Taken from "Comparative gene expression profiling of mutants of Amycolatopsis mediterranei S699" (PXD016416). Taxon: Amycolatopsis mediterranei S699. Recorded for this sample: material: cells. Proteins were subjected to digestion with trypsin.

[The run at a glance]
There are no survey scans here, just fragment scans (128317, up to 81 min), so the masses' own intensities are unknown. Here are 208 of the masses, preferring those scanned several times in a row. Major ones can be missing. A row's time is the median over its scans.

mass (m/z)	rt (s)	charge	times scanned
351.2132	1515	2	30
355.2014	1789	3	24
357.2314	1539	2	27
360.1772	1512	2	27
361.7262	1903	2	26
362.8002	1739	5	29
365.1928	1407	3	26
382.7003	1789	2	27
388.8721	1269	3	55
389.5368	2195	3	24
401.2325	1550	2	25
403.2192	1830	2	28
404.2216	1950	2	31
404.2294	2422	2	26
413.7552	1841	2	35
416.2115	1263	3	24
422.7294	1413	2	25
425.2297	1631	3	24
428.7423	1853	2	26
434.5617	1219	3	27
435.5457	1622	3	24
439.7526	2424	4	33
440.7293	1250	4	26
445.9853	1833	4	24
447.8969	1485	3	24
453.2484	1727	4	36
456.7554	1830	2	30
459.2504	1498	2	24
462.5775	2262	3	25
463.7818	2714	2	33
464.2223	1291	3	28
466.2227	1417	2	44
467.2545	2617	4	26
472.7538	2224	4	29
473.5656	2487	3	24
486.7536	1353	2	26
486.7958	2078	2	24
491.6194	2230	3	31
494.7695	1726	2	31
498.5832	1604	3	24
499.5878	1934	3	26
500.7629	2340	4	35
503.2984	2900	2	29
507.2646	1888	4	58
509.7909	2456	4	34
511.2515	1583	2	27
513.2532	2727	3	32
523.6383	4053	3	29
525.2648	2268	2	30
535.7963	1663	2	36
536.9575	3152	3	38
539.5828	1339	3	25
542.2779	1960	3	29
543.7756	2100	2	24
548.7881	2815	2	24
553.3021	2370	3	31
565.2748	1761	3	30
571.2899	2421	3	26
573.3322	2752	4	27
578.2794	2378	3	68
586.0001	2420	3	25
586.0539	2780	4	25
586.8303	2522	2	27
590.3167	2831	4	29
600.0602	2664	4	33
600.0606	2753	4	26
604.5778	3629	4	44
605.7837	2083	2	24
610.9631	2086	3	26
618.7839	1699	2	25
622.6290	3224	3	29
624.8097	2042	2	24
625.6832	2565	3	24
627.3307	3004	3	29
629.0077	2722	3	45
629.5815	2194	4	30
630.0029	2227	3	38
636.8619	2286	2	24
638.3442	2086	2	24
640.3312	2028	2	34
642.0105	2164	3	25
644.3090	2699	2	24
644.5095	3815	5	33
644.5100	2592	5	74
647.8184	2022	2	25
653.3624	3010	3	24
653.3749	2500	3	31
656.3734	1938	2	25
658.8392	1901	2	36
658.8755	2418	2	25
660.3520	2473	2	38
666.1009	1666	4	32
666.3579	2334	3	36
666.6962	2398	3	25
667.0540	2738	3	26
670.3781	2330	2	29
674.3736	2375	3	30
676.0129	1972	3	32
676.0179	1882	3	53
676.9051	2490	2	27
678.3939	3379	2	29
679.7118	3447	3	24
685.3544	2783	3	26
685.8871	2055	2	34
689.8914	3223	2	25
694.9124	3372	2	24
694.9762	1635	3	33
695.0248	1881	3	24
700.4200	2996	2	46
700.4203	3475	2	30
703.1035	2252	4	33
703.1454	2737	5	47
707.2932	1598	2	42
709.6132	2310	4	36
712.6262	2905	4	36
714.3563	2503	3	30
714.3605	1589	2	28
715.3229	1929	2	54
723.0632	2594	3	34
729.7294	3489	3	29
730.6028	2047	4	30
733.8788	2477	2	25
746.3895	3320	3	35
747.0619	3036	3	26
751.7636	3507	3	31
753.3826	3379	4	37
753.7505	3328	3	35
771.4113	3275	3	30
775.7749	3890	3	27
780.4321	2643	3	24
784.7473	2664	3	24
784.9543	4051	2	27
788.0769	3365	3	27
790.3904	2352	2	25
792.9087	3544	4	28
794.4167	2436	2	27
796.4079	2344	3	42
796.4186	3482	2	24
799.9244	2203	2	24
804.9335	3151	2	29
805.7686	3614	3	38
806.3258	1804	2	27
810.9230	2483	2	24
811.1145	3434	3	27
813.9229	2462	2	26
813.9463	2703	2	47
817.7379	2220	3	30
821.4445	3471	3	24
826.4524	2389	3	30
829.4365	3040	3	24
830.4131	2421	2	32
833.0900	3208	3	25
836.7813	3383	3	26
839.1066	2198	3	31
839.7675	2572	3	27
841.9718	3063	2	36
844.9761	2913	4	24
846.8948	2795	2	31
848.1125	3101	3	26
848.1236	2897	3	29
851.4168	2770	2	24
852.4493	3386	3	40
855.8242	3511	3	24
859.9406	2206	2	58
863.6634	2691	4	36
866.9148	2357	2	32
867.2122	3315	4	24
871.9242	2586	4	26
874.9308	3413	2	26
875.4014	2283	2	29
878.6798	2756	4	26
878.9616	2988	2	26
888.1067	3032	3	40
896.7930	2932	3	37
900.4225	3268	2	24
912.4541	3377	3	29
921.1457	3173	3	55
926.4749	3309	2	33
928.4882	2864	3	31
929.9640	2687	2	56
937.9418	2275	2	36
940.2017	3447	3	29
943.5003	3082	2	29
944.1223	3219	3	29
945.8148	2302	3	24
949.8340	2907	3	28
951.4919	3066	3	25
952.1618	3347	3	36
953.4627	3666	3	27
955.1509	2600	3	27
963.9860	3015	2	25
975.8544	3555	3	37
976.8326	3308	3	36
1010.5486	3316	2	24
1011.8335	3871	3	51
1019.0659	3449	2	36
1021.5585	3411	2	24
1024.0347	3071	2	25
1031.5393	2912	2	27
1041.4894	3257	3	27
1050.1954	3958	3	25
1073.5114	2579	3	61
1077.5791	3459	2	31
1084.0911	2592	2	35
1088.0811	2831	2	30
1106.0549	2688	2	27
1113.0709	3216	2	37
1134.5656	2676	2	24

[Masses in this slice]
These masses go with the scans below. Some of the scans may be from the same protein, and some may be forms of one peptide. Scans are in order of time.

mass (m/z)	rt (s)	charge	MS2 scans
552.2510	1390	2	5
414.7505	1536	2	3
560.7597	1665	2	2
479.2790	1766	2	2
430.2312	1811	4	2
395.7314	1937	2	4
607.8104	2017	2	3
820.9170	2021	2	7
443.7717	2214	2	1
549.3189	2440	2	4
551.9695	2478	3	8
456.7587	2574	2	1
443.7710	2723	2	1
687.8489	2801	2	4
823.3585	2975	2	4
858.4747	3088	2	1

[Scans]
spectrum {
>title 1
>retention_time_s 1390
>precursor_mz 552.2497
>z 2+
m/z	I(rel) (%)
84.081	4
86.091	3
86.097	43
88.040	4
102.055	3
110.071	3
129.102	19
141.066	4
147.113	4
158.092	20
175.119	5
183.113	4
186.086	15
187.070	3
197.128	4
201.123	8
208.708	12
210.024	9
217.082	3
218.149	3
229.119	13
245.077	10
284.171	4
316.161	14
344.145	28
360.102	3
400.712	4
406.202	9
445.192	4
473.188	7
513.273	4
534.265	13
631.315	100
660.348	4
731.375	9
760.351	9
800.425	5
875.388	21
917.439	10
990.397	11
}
Peptide candidates:
- LDDEPGAGSSR	99%
Fragment annotation: {"y1": 175.119, "y4": 406.202, "y6": 534.265, "y7": 631.315, "y7++": 316.161, "y8": 760.351, "y9": 875.388, "y10": 990.397, "b2": 229.119, "b3": 344.145, "b4": 473.188, "y1-NH3": 158.092, "a2": 201.123, "a4": 445.192, "internal GAG": 186.086, "internal DE-CO": 217.082, "internal DE": 245.077, "internal DDE": 360.102, "immonium L/I": 86.097, "immonium D": 88.040, "immonium E": 102.055}

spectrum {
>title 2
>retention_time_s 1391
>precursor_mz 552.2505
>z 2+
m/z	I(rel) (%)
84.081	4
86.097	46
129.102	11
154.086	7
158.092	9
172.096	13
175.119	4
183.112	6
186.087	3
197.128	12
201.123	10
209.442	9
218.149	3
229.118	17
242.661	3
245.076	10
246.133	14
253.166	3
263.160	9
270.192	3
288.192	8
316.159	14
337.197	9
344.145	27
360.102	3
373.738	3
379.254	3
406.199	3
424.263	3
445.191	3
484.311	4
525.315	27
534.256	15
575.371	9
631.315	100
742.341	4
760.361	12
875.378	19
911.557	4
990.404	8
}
The same precursor as scan 1 and at about the same time. The peaks in common include that scan's y1, y4, y6, y7, y7++, y8, y9 and y10.
Peptide candidates:
- LDDEPGAGSSR	99%
Fragment annotation: {"y1": 175.119, "y4": 406.199, "y6": 534.256, "y7": 631.315, "y7++": 316.159, "y8": 760.361, "y9": 875.378, "y10": 990.404, "b2": 229.118, "b3": 344.145, "y1-NH3": 158.092, "y8-H2O": 742.341, "a2": 201.123, "internal GAG": 186.087, "internal DE": 245.076, "internal DDE": 360.102, "immonium L/I": 86.097}

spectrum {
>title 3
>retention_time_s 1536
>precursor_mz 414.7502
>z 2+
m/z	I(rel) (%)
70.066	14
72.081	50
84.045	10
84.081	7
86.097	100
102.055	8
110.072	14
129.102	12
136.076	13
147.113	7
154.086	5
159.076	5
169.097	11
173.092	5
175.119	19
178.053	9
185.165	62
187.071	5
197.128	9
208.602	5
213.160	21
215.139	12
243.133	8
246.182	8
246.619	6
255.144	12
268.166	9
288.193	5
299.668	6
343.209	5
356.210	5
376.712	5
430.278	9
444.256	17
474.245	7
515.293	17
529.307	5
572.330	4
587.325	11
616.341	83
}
Peptide candidates:
- VITATAPR	99%
Fragment annotation: {"y1": 175.119, "y3": 343.209, "y4": 444.256, "y5": 515.293, "y6": 616.341, "b2": 213.160, "y2-NH3": 255.144, "y6-H2O++": 299.668, "y7-H2O++": 356.210, "a2": 185.165, "internal AP": 169.097, "internal TA": 173.092, "internal IT-H2O": 197.128, "internal IT": 215.139, "immonium P": 70.066, "immonium V": 72.081, "immonium L/I": 86.097}

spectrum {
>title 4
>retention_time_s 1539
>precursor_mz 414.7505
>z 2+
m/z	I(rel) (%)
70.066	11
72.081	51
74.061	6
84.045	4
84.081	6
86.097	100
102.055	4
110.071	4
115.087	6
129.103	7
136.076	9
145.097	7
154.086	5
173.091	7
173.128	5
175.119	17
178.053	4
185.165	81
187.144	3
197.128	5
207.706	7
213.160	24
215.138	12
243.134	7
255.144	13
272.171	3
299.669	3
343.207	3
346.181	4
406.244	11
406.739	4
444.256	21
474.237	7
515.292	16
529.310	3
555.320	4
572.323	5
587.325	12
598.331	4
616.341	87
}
The same precursor as scan 3 and at about the same time. Shared peaks include scan 3's b2, y1, y3, y4, y5 and y6.
Peptide candidates:
- VITATAPR	99%
Fragment annotation: {"y1": 175.119, "y2": 272.171, "y3": 343.207, "y4": 444.256, "y5": 515.292, "y6": 616.341, "b2": 213.160, "y2-NH3": 255.144, "y6-H2O": 598.331, "y6-H2O++": 299.669, "a2": 185.165, "internal TA-CO": 145.097, "internal TA": 173.091, "internal IT-CO": 187.144, "internal IT-H2O": 197.128, "internal IT": 215.138, "immonium P": 70.066, "immonium V": 72.081, "immonium T": 74.061, "immonium L/I": 86.097}

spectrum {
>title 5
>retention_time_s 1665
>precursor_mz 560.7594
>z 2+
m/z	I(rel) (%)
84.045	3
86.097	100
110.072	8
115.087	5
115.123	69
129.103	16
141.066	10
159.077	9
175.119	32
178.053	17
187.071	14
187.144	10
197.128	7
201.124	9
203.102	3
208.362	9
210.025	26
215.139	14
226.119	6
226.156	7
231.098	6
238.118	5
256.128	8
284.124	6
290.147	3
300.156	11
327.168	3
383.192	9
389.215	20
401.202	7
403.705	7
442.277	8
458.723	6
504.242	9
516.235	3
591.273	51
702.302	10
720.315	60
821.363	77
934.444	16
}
Peptide candidates:
- ADLTESDVDR	99%
Fragment annotation: {"y1": 175.119, "y2": 290.147, "y3": 389.215, "y4": 504.242, "y5": 591.273, "y6": 720.315, "y7": 821.363, "y8": 934.444, "b2": 187.071, "b3": 300.156, "b4": 401.202, "y6-H2O": 702.302, "y8-H2O++": 458.723, "y9-H2O++": 516.235, "b4-H2O": 383.192, "a2": 159.077, "internal LT-CO": 187.144, "internal LT-H2O": 197.128, "internal TE-CO": 203.102, "internal LT": 215.139, "internal TE": 231.098, "immonium E-H2O": 84.045, "immonium L/I": 86.097}

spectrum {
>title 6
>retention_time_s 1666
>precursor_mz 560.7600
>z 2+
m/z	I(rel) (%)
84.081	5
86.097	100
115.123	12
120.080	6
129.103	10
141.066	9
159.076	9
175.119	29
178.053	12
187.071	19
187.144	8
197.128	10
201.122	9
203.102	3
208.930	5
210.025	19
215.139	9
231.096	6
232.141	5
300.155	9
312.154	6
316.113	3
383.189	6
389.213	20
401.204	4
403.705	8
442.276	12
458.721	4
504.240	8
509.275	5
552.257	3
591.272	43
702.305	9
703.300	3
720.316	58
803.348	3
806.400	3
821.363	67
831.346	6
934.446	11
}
The same precursor as scan 5 and at about the same time. Recurring here: scan 5's b4, y1, y3, y4, y5, y6, y7 and y8.
Peptide candidates:
- ADLTESDVDR	99%
Fragment annotation: {"y1": 175.119, "y3": 389.213, "y4": 504.240, "y5": 591.272, "y6": 720.316, "y7": 821.363, "y8": 934.446, "b2": 187.071, "b3": 300.155, "b4": 401.204, "y6-H2O": 702.305, "y7-H2O": 803.348, "y8-H2O++": 458.721, "b4-H2O": 383.189, "a2": 159.076, "internal LT-CO": 187.144, "internal LT-H2O": 197.128, "internal TE-CO": 203.102, "internal LT": 215.139, "internal TE": 231.096, "immonium L/I": 86.097}

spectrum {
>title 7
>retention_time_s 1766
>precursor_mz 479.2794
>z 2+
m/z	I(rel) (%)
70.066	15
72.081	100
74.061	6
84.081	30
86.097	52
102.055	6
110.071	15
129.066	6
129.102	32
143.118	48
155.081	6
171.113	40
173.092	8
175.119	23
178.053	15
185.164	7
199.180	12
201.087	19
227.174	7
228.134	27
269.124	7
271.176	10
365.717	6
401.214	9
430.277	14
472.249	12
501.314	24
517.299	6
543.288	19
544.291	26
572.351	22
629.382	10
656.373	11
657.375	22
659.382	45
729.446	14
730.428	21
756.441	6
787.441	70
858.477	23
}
Peptide candidates:
- VAGASAAAALR	99%
Fragment annotation: {"y1": 175.119, "y4": 430.277, "y5": 501.314, "y6": 572.351, "y7": 659.382, "y8++": 365.717, "y9": 787.441, "y10": 858.477, "b2": 171.113, "b3": 228.134, "y2-NH3": 271.176, "a2": 143.118, "internal AG": 129.066, "immonium V": 72.081, "immonium L/I": 86.097}
Another precursor seems to contribute: EAVLAAPER/2 at m/z 478.26, with b2 201.087, y3 401.214, y4 472.249, y5 543.288, y6 656.373

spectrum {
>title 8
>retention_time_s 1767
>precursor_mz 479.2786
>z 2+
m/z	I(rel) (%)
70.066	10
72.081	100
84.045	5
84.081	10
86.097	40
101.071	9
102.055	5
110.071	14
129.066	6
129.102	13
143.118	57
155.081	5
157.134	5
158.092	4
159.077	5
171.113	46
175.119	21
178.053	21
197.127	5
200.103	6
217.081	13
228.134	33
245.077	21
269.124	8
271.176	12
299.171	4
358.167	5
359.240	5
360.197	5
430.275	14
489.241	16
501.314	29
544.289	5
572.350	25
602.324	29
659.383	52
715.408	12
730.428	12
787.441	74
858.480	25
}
Same precursor as scan 7 and at about the same time. Recurring here: that scan's b3, y1, y4, y5, y6, y7, y9 and y10.
Peptide candidates:
- VAGASAAAALR	99%
Fragment annotation: {"y1": 175.119, "y3": 359.240, "y4": 430.275, "y5": 501.314, "y6": 572.350, "y7": 659.383, "y9": 787.441, "y10": 858.480, "b2": 171.113, "b3": 228.134, "b4": 299.171, "y1-NH3": 158.092, "y2-NH3": 271.176, "a2": 143.118, "internal AG-CO": 101.071, "internal AG": 129.066, "internal AS": 159.077, "internal AGA": 200.103, "immonium V": 72.081, "immonium L/I": 86.097}
Another precursor seems to contribute: DEILEANR/2 at m/z 480.24, with b2 245.077, y3 360.197, y4 489.241, y5 602.324, y6 715.408

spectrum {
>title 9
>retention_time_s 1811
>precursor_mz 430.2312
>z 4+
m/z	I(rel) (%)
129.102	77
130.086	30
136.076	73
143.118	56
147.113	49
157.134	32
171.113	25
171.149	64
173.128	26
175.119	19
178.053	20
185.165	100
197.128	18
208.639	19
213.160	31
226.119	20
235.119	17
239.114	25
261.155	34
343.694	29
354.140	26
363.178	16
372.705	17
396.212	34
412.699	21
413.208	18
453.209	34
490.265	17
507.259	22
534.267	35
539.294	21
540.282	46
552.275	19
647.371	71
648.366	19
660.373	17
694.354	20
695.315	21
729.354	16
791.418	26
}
Peptide candidates:
- VVDTHVIYPHQPANK	99%
Fragment annotation: {"y1": 147.113, "y2": 261.155, "y6": 694.354, "y7": 791.418, "y7++": 396.212, "y13+++": 507.259, "y14+++": 540.282, "b5": 552.275, "y1-H2O": 129.102, "y1-NH3": 130.086, "b5-H2O": 534.267, "a2": 171.149, "internal DTH": 354.140, "internal PHQ": 363.178, "internal VDTH": 453.209, "immonium Y": 136.076}

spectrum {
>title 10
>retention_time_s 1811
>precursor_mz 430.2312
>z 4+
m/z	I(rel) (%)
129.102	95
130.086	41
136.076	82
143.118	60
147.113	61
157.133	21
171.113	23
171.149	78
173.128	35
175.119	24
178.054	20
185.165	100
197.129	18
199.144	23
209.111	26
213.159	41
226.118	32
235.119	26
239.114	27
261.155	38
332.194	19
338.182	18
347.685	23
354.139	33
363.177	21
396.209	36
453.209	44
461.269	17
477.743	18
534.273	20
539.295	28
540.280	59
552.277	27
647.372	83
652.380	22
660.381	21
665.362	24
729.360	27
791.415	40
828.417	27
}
Same precursor as scan 9 and at about the same time. Shared peaks include that scan's b5, y1, y2, y7, y7++ and y14+++.
Peptide candidates:
- VVDTHVIYPHQPANK	99%
Fragment annotation: {"y1": 147.113, "y2": 261.155, "y3": 332.194, "y6++": 347.685, "y7": 791.415, "y7++": 396.209, "y8++": 477.743, "y14+++": 540.280, "b2": 199.144, "b5": 552.277, "y1-H2O": 129.102, "y1-NH3": 130.086, "a2": 171.149, "internal THV": 338.182, "internal DTH": 354.139, "internal PHQ": 363.177, "internal VDTH": 453.209, "immonium Y": 136.076}

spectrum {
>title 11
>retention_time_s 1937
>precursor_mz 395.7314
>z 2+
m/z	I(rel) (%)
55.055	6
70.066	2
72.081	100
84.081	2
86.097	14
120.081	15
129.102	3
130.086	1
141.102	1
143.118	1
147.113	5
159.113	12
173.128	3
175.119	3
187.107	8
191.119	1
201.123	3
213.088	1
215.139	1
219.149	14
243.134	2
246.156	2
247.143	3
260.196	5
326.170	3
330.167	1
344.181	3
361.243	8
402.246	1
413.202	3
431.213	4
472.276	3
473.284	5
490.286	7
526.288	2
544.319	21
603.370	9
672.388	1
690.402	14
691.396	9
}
Peptide candidates:
- VFAANLR	98%
Fragment annotation: {"y1": 175.119, "y3": 402.246, "y4": 473.284, "y5": 544.319, "b2": 247.143, "a2": 219.149, "immonium V": 72.081, "immonium L/I": 86.097, "immonium F": 120.081}
Another precursor seems to contribute: VSIETLK/2 at m/z 395.24, with y1 147.113, b2 187.107, y2 260.196, y3 361.243, y4 490.286, y5 603.370, y6 690.402

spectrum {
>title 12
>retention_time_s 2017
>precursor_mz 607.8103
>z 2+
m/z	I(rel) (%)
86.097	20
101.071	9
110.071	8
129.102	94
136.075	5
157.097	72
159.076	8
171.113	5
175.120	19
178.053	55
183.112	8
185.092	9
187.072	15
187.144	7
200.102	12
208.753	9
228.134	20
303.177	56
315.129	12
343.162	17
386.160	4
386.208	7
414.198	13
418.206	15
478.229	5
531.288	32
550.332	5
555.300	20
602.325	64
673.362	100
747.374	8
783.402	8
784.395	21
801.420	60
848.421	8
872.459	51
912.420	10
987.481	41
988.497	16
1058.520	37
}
Peptide candidates:
- GVADAQAALDGAR	99%
Fragment annotation: {"y1": 175.120, "y3": 303.177, "y4": 418.206, "y5": 531.288, "y6": 602.325, "y7": 673.362, "y8": 801.420, "y9": 872.459, "y10": 987.481, "y11": 1058.520, "b2": 157.097, "b3": 228.134, "b4": 343.162, "b5": 414.198, "y8-NH3": 784.395, "a2": 129.102, "internal AD-CO": 159.076, "internal VA": 171.113, "internal AD": 187.072, "internal AQ": 200.102, "internal DAQ": 315.129, "immonium L/I": 86.097, "immonium Q": 101.071}

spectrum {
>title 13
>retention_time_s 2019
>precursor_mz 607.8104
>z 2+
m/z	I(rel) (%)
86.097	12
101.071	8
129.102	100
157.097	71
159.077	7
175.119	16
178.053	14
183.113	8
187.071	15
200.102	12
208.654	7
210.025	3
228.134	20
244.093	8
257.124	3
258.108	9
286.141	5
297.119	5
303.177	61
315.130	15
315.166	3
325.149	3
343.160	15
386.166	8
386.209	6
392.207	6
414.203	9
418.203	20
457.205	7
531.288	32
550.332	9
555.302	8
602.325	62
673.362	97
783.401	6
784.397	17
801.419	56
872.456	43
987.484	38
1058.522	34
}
The same precursor as scan 12 and at about the same time. Shared peaks include that scan's y4, y5, y6, y7, y8, y9, y10 and y11.
Peptide candidates:
- GVADAQAALDGAR	99%
Fragment annotation: {"y1": 175.119, "y3": 303.177, "y4": 418.203, "y5": 531.288, "y6": 602.325, "y7": 673.362, "y8": 801.419, "y9": 872.456, "y10": 987.484, "y11": 1058.522, "b2": 157.097, "b3": 228.134, "b4": 343.160, "y8-NH3": 784.397, "y8-H2O++": 392.207, "b4-H2O": 325.149, "a2": 129.102, "a4": 315.166, "internal AD-CO": 159.077, "internal AD": 187.071, "internal AQ": 200.102, "internal DGA": 244.093, "internal ADA": 258.108, "internal VAD": 286.141, "internal DAQ": 315.130, "internal ADAQ": 386.166, "immonium L/I": 86.097, "immonium Q": 101.071}

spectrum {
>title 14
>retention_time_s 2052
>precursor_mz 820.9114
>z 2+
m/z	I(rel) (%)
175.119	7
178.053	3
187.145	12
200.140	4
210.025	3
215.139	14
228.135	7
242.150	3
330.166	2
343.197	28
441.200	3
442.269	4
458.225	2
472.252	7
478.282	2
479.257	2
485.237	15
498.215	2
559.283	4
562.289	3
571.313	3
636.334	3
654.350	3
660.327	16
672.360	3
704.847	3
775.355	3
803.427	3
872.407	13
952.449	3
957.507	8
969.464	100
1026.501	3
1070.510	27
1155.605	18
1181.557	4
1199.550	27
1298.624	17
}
Peptide candidates:
- TLQVETPPDTSPAER	99%
Fragment annotation: {"y1": 175.119, "y4": 472.252, "y5": 559.283, "y6": 660.327, "y7": 775.355, "y8": 872.407, "y9": 969.464, "y9++": 485.237, "y10": 1070.510, "y11": 1199.550, "y12": 1298.624, "b2": 215.139, "b3": 343.197, "b4": 442.269, "b5": 571.313, "b6": 672.360, "y9-NH3": 952.449, "y11-H2O": 1181.557, "y13-H2O++": 704.847, "b6-H2O": 654.350, "a2": 187.145, "internal QV-CO": 200.140, "internal QV": 228.135, "internal LQ": 242.150, "internal VET": 330.166, "internal QVET": 458.225}

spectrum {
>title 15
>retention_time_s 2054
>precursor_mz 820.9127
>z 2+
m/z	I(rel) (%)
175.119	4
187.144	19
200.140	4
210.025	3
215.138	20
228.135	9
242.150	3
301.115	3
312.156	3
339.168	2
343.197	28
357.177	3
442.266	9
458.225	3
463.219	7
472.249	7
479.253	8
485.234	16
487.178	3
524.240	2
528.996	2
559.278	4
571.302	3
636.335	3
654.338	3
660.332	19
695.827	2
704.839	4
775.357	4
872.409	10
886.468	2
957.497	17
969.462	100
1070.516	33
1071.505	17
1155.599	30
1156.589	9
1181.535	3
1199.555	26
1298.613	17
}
The same precursor as scan 14 and at about the same time. The peaks in common include scan 14's y6, y7, y8, y9, y9++, y10, y11 and y12.
Peptide candidates:
- TLQVETPPDTSPAER	99%
Fragment annotation: {"y1": 175.119, "y4": 472.249, "y5": 559.278, "y6": 660.332, "y7": 775.357, "y8": 872.409, "y9": 969.462, "y9++": 485.234, "y10": 1070.516, "y11": 1199.555, "y12": 1298.613, "b2": 215.138, "b3": 343.197, "b4": 442.266, "b5": 571.302, "y11-H2O": 1181.535, "y13-H2O++": 704.839, "b6-H2O": 654.338, "a2": 187.144, "internal QV-CO": 200.140, "internal QV": 228.135, "internal LQ": 242.150, "internal QVE-H2O": 339.168, "internal QVE": 357.177, "internal QVET": 458.225}

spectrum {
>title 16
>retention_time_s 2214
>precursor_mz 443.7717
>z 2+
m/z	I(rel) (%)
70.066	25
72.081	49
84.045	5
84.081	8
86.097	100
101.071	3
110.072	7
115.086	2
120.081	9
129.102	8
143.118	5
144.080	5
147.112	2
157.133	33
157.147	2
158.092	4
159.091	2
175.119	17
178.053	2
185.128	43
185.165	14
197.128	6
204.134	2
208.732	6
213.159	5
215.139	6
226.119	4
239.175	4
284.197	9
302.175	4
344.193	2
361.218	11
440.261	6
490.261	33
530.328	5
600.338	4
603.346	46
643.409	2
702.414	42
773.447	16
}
Peptide candidates:
- LAVLESVR	99%
Fragment annotation: {"y1": 175.119, "y3": 361.218, "y4": 490.261, "y5": 603.346, "y5++": 302.175, "y6": 702.414, "y7": 773.447, "b2": 185.128, "b3": 284.197, "y1-NH3": 158.092, "y3-NH3": 344.193, "a2": 157.133, "internal VL-CO": 185.165, "internal VL": 213.159, "immonium V": 72.081, "immonium E-H2O": 84.045, "immonium L/I": 86.097}

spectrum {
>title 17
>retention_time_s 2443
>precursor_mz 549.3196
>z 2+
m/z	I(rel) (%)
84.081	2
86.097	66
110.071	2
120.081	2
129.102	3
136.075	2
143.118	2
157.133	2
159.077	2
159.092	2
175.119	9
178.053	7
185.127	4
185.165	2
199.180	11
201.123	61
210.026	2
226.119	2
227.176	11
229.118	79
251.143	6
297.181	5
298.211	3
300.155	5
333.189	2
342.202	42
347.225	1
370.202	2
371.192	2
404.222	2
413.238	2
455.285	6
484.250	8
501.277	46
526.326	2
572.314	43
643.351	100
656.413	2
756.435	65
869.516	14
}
Peptide candidates:
- DLLLAAPAGTR	99%
Fragment annotation: {"y1": 175.119, "y3": 333.189, "y4": 404.222, "y5": 501.277, "y5++": 251.143, "y6": 572.314, "y7": 643.351, "y8": 756.435, "y9": 869.516, "b2": 229.118, "b3": 342.202, "b4": 455.285, "b5": 526.326, "y5-NH3": 484.250, "a2": 201.123, "internal LA-CO": 157.133, "internal GT": 159.077, "internal LA": 185.127, "internal LL-CO": 199.180, "internal PAG": 226.119, "internal LL": 227.176, "internal LLA": 298.211, "immonium L/I": 86.097}

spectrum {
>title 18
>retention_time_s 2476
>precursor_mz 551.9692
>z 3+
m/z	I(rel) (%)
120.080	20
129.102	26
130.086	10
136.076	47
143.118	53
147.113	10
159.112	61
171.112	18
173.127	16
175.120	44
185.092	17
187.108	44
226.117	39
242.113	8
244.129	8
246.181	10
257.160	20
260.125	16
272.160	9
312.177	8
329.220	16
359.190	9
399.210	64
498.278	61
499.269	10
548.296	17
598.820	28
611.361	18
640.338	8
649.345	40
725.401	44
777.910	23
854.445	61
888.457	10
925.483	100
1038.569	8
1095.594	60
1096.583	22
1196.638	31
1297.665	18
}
Peptide candidates:
- VSGITTGLAENIVSHR	99%
Fragment annotation: {"y1": 175.120, "y2": 312.177, "y3": 399.210, "y4": 498.278, "y5": 611.361, "y6": 725.401, "y7": 854.445, "y8": 925.483, "y9": 1038.569, "y10": 1095.594, "y10++": 548.296, "y11": 1196.638, "y11++": 598.820, "y12": 1297.665, "y12++": 649.345, "y15++": 777.910, "b2": 187.108, "b3": 244.129, "y12-H2O++": 640.338, "b3-H2O": 226.117, "a2": 159.112, "internal GI-CO": 143.118, "internal GI": 171.112, "internal TTG-H2O": 242.113, "internal TTG": 260.125, "internal GIT": 272.160, "internal SGIT": 359.190}

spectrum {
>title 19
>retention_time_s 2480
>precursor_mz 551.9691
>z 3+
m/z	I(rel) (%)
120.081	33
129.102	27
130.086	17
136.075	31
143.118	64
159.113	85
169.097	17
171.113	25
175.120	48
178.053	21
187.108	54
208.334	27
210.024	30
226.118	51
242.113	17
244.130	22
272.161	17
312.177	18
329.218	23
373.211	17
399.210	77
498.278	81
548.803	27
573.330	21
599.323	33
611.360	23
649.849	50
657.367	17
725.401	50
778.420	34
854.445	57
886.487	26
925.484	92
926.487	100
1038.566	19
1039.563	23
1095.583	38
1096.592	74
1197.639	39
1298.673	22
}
The same precursor as scan 18 and at about the same time. Shared peaks include scan 18's y3, y4, y5, y6, y7, y8, y9 and y10.
Peptide candidates:
- VSGITTGLAENIVSHR	99%
Fragment annotation: {"y1": 175.120, "y2": 312.177, "y3": 399.210, "y4": 498.278, "y5": 611.360, "y6": 725.401, "y7": 854.445, "y8": 925.484, "y9": 1038.566, "y10": 1095.583, "b2": 187.108, "b3": 244.130, "b2-H2O": 169.097, "b3-H2O": 226.118, "a2": 159.113, "internal GI-CO": 143.118, "internal GI": 171.113, "internal GIT": 272.161, "internal GITT": 373.211, "y8 M+1": 926.487, "y9 M+1": 1039.563}

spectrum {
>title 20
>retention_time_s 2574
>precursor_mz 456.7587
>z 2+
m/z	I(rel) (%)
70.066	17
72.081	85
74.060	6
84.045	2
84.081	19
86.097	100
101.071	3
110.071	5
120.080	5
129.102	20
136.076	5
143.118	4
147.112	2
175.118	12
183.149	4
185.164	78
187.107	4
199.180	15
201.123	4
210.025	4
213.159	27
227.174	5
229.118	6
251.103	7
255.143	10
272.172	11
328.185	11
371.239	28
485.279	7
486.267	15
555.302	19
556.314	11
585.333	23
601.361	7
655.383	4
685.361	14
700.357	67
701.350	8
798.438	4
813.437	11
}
Peptide candidates:
- VLDVDVPR	90%
Fragment annotation: {"y1": 175.118, "y2": 272.172, "y3": 371.239, "y4": 486.267, "y5": 585.333, "y6": 700.357, "y7": 813.437, "b2": 213.159, "b3": 328.185, "y2-NH3": 255.143, "a2": 185.164, "internal LD-CO": 201.123, "internal LD": 229.118, "immonium P": 70.066, "immonium V": 72.081, "immonium L/I": 86.097}

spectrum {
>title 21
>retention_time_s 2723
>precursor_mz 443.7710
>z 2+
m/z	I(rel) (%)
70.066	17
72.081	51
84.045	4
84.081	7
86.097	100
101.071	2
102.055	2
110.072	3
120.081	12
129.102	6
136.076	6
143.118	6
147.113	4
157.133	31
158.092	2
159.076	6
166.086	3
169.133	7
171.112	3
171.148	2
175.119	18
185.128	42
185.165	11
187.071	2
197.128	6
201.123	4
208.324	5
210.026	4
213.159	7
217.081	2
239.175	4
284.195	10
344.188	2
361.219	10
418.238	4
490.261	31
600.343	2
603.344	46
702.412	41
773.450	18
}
The same precursor as scan 16, but 8 min later. Shared peaks include scan 16's b2, b3, y1, y3, y4, y5, y6 and y7.
Peptide candidates:
- LAVLESVR	99%
Fragment annotation: {"y1": 175.119, "y3": 361.219, "y4": 490.261, "y5": 603.344, "y6": 702.412, "y7": 773.450, "b2": 185.128, "b3": 284.195, "y1-NH3": 158.092, "a2": 157.133, "internal AV-CO": 143.118, "internal AV": 171.112, "internal VL-CO": 185.165, "internal VL": 213.159, "internal ES": 217.081, "immonium V": 72.081, "immonium E-H2O": 84.045, "immonium L/I": 86.097, "immonium E": 102.055}

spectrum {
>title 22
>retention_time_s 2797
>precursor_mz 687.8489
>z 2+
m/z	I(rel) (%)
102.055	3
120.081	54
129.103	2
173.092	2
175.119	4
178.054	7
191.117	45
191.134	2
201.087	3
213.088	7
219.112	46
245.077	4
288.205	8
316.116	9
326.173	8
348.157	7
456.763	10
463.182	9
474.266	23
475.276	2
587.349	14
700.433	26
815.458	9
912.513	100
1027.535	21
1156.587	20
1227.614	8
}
Peptide candidates:
- FAEDPDLIGELR	99%
Fragment annotation: {"y1": 175.119, "y2": 288.205, "y4": 474.266, "y5": 587.349, "y6": 700.433, "y7": 815.458, "y8": 912.513, "y8++": 456.763, "y9": 1027.535, "y10": 1156.587, "y11": 1227.614, "b2": 219.112, "b3": 348.157, "b4": 463.182, "a2": 191.117, "internal AE-CO": 173.092, "internal AE": 201.087, "internal DP": 213.088, "internal ED": 245.077, "internal AED": 316.116, "immonium E": 102.055, "immonium F": 120.081}

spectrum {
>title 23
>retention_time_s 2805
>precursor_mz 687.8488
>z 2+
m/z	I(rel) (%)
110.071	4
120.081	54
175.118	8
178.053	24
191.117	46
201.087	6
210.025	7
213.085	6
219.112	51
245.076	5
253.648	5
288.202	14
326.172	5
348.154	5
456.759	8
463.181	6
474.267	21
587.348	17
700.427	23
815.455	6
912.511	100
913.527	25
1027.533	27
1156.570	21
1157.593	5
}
The same precursor as scan 22 and at about the same time. Shared peaks include scan 22's y4, y5, y6, y7, y8, y8++, y9 and y10.
Peptide candidates:
- FAEDPDLIGELR	99%
Fragment annotation: {"y1": 175.118, "y2": 288.202, "y4": 474.267, "y5": 587.348, "y6": 700.427, "y7": 815.455, "y8": 912.511, "y8++": 456.759, "y9": 1027.533, "y10": 1156.570, "b2": 219.112, "b3": 348.154, "b4": 463.181, "a2": 191.117, "internal AE": 201.087, "internal DP": 213.085, "internal ED": 245.076, "internal PDL": 326.172, "immonium F": 120.081}

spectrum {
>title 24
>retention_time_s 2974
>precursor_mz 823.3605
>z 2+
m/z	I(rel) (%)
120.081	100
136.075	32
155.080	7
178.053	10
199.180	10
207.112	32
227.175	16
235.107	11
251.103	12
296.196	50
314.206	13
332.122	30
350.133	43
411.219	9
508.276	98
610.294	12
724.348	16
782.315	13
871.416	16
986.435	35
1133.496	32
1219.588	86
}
Peptide candidates:
- FSDYFDFSEPYTK	99%
Fragment annotation: {"y3": 411.219, "y4": 508.276, "y6": 724.348, "y7": 871.416, "y8": 986.435, "b2": 235.107, "b3": 350.133, "b3-H2O": 332.122, "a2": 207.112, "immonium F": 120.081, "immonium Y": 136.075}

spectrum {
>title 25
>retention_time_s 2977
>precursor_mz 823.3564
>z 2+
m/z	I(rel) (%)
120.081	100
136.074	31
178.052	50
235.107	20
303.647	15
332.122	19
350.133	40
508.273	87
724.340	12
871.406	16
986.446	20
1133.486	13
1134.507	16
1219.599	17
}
Same precursor as scan 24 and at about the same time. Recurring here: scan 24's b2, b3, y4, y6, y7 and y8.
Peptide candidates:
- FSDYFDFSEPYTK	99%
Fragment annotation: {"y4": 508.273, "y6": 724.340, "y7": 871.406, "y8": 986.446, "y9": 1133.486, "b2": 235.107, "b3": 350.133, "b3-H2O": 332.122, "immonium F": 120.081, "immonium Y": 136.074}

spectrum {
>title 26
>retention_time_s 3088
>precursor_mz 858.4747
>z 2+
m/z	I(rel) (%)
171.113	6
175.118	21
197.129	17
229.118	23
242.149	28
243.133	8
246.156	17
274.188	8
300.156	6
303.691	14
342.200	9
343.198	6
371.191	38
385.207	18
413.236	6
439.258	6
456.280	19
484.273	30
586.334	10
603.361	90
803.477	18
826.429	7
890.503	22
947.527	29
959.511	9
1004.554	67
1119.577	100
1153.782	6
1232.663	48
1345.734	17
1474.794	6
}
Peptide candidates:
- AAVELLDGGSTVPFIAR	99%
Fragment annotation: {"y1": 175.118, "y2": 246.156, "y5": 603.361, "y7": 803.477, "y8": 890.503, "y9": 947.527, "y10": 1004.554, "y11": 1119.577, "y12": 1232.663, "y13": 1345.734, "y14": 1474.794, "b3": 242.149, "b4": 371.191, "b5": 484.273, "b9": 826.429, "y5-NH3": 586.334, "a4": 343.198, "a5": 456.280, "internal AV": 171.113, "internal VP": 197.129, "internal VE": 229.118, "internal EL": 243.133, "internal AVE": 300.156, "internal VEL": 342.200, "internal STVP": 385.207, "internal AVEL": 413.236}

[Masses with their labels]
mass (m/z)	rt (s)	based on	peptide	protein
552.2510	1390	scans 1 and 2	LDDEPGAGSSR	Transcriptional accessory protein (A0A9R0U717)
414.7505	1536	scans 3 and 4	VITATAPR	8-amino-7-oxononanoate synthase (A0A9R0NTX7)
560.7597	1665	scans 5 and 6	ADLTESDVDR	8-amino-7-oxononanoate synthase (A0A9R0NTX7)
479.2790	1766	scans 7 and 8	VAGASAAAALR	8-amino-7-oxononanoate synthase (A0A9R0NTX7)
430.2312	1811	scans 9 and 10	VVDTHVIYPHQPANK	Transcriptional accessory protein (A0A9R0U717)
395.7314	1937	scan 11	VFAANLR	Transcriptional accessory protein (A0A9R0U717)
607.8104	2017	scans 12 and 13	GVADAQAALDGAR	Transcriptional accessory protein (A0A9R0U717)
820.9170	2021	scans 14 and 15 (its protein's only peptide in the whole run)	TLQVETPPDTSPAER	TetR family transcriptional regulator (A0A9R0U6E1) (rests on one peptide)
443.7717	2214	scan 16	LAVLESVR	Transcriptional accessory protein (A0A9R0U717)
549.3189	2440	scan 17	DLLLAAPAGTR	Transcriptional accessory protein (A0A9R0U717)
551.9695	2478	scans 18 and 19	VSGITTGLAENIVSHR	Transcriptional accessory protein (A0A9R0U717)
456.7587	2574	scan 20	VLDVDVPR	Transcriptional accessory protein (A0A9R0U717)
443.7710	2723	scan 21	LAVLESVR	Transcriptional accessory protein (A0A9R0U717)
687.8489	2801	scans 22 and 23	FAEDPDLIGELR	Transcriptional accessory protein (A0A9R0U717)
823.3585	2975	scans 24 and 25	FSDYFDFSEPYTK	Transcriptional accessory protein (A0A9R0U717)
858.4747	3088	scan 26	AAVELLDGGSTVPFIAR	Transcriptional accessory protein (A0A9R0U717)

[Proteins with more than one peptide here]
- Scans 1, 2, 9, 10, 11, 12, 13, 16, 17, 18, 19, 20, 21, 22, 23, 24, 25 and 26: 11 peptides of Transcriptional accessory protein (RAM_07875, A0A9R0U717). These scans cover residues 22-38, 70-77, 150-162, 169-180, 204-216, 310-327, 351-365, 511-526, 707-714 and 723-733 of its 793 residues.
- Scans 3, 4, 5, 6, 7 and 8: 3 peptides of 8-amino-7-oxononanoate synthase (RAM_10445, A0A9R0NTX7). These scans cover residues 58-68, 367-376 and 380-387 of its 391 residues.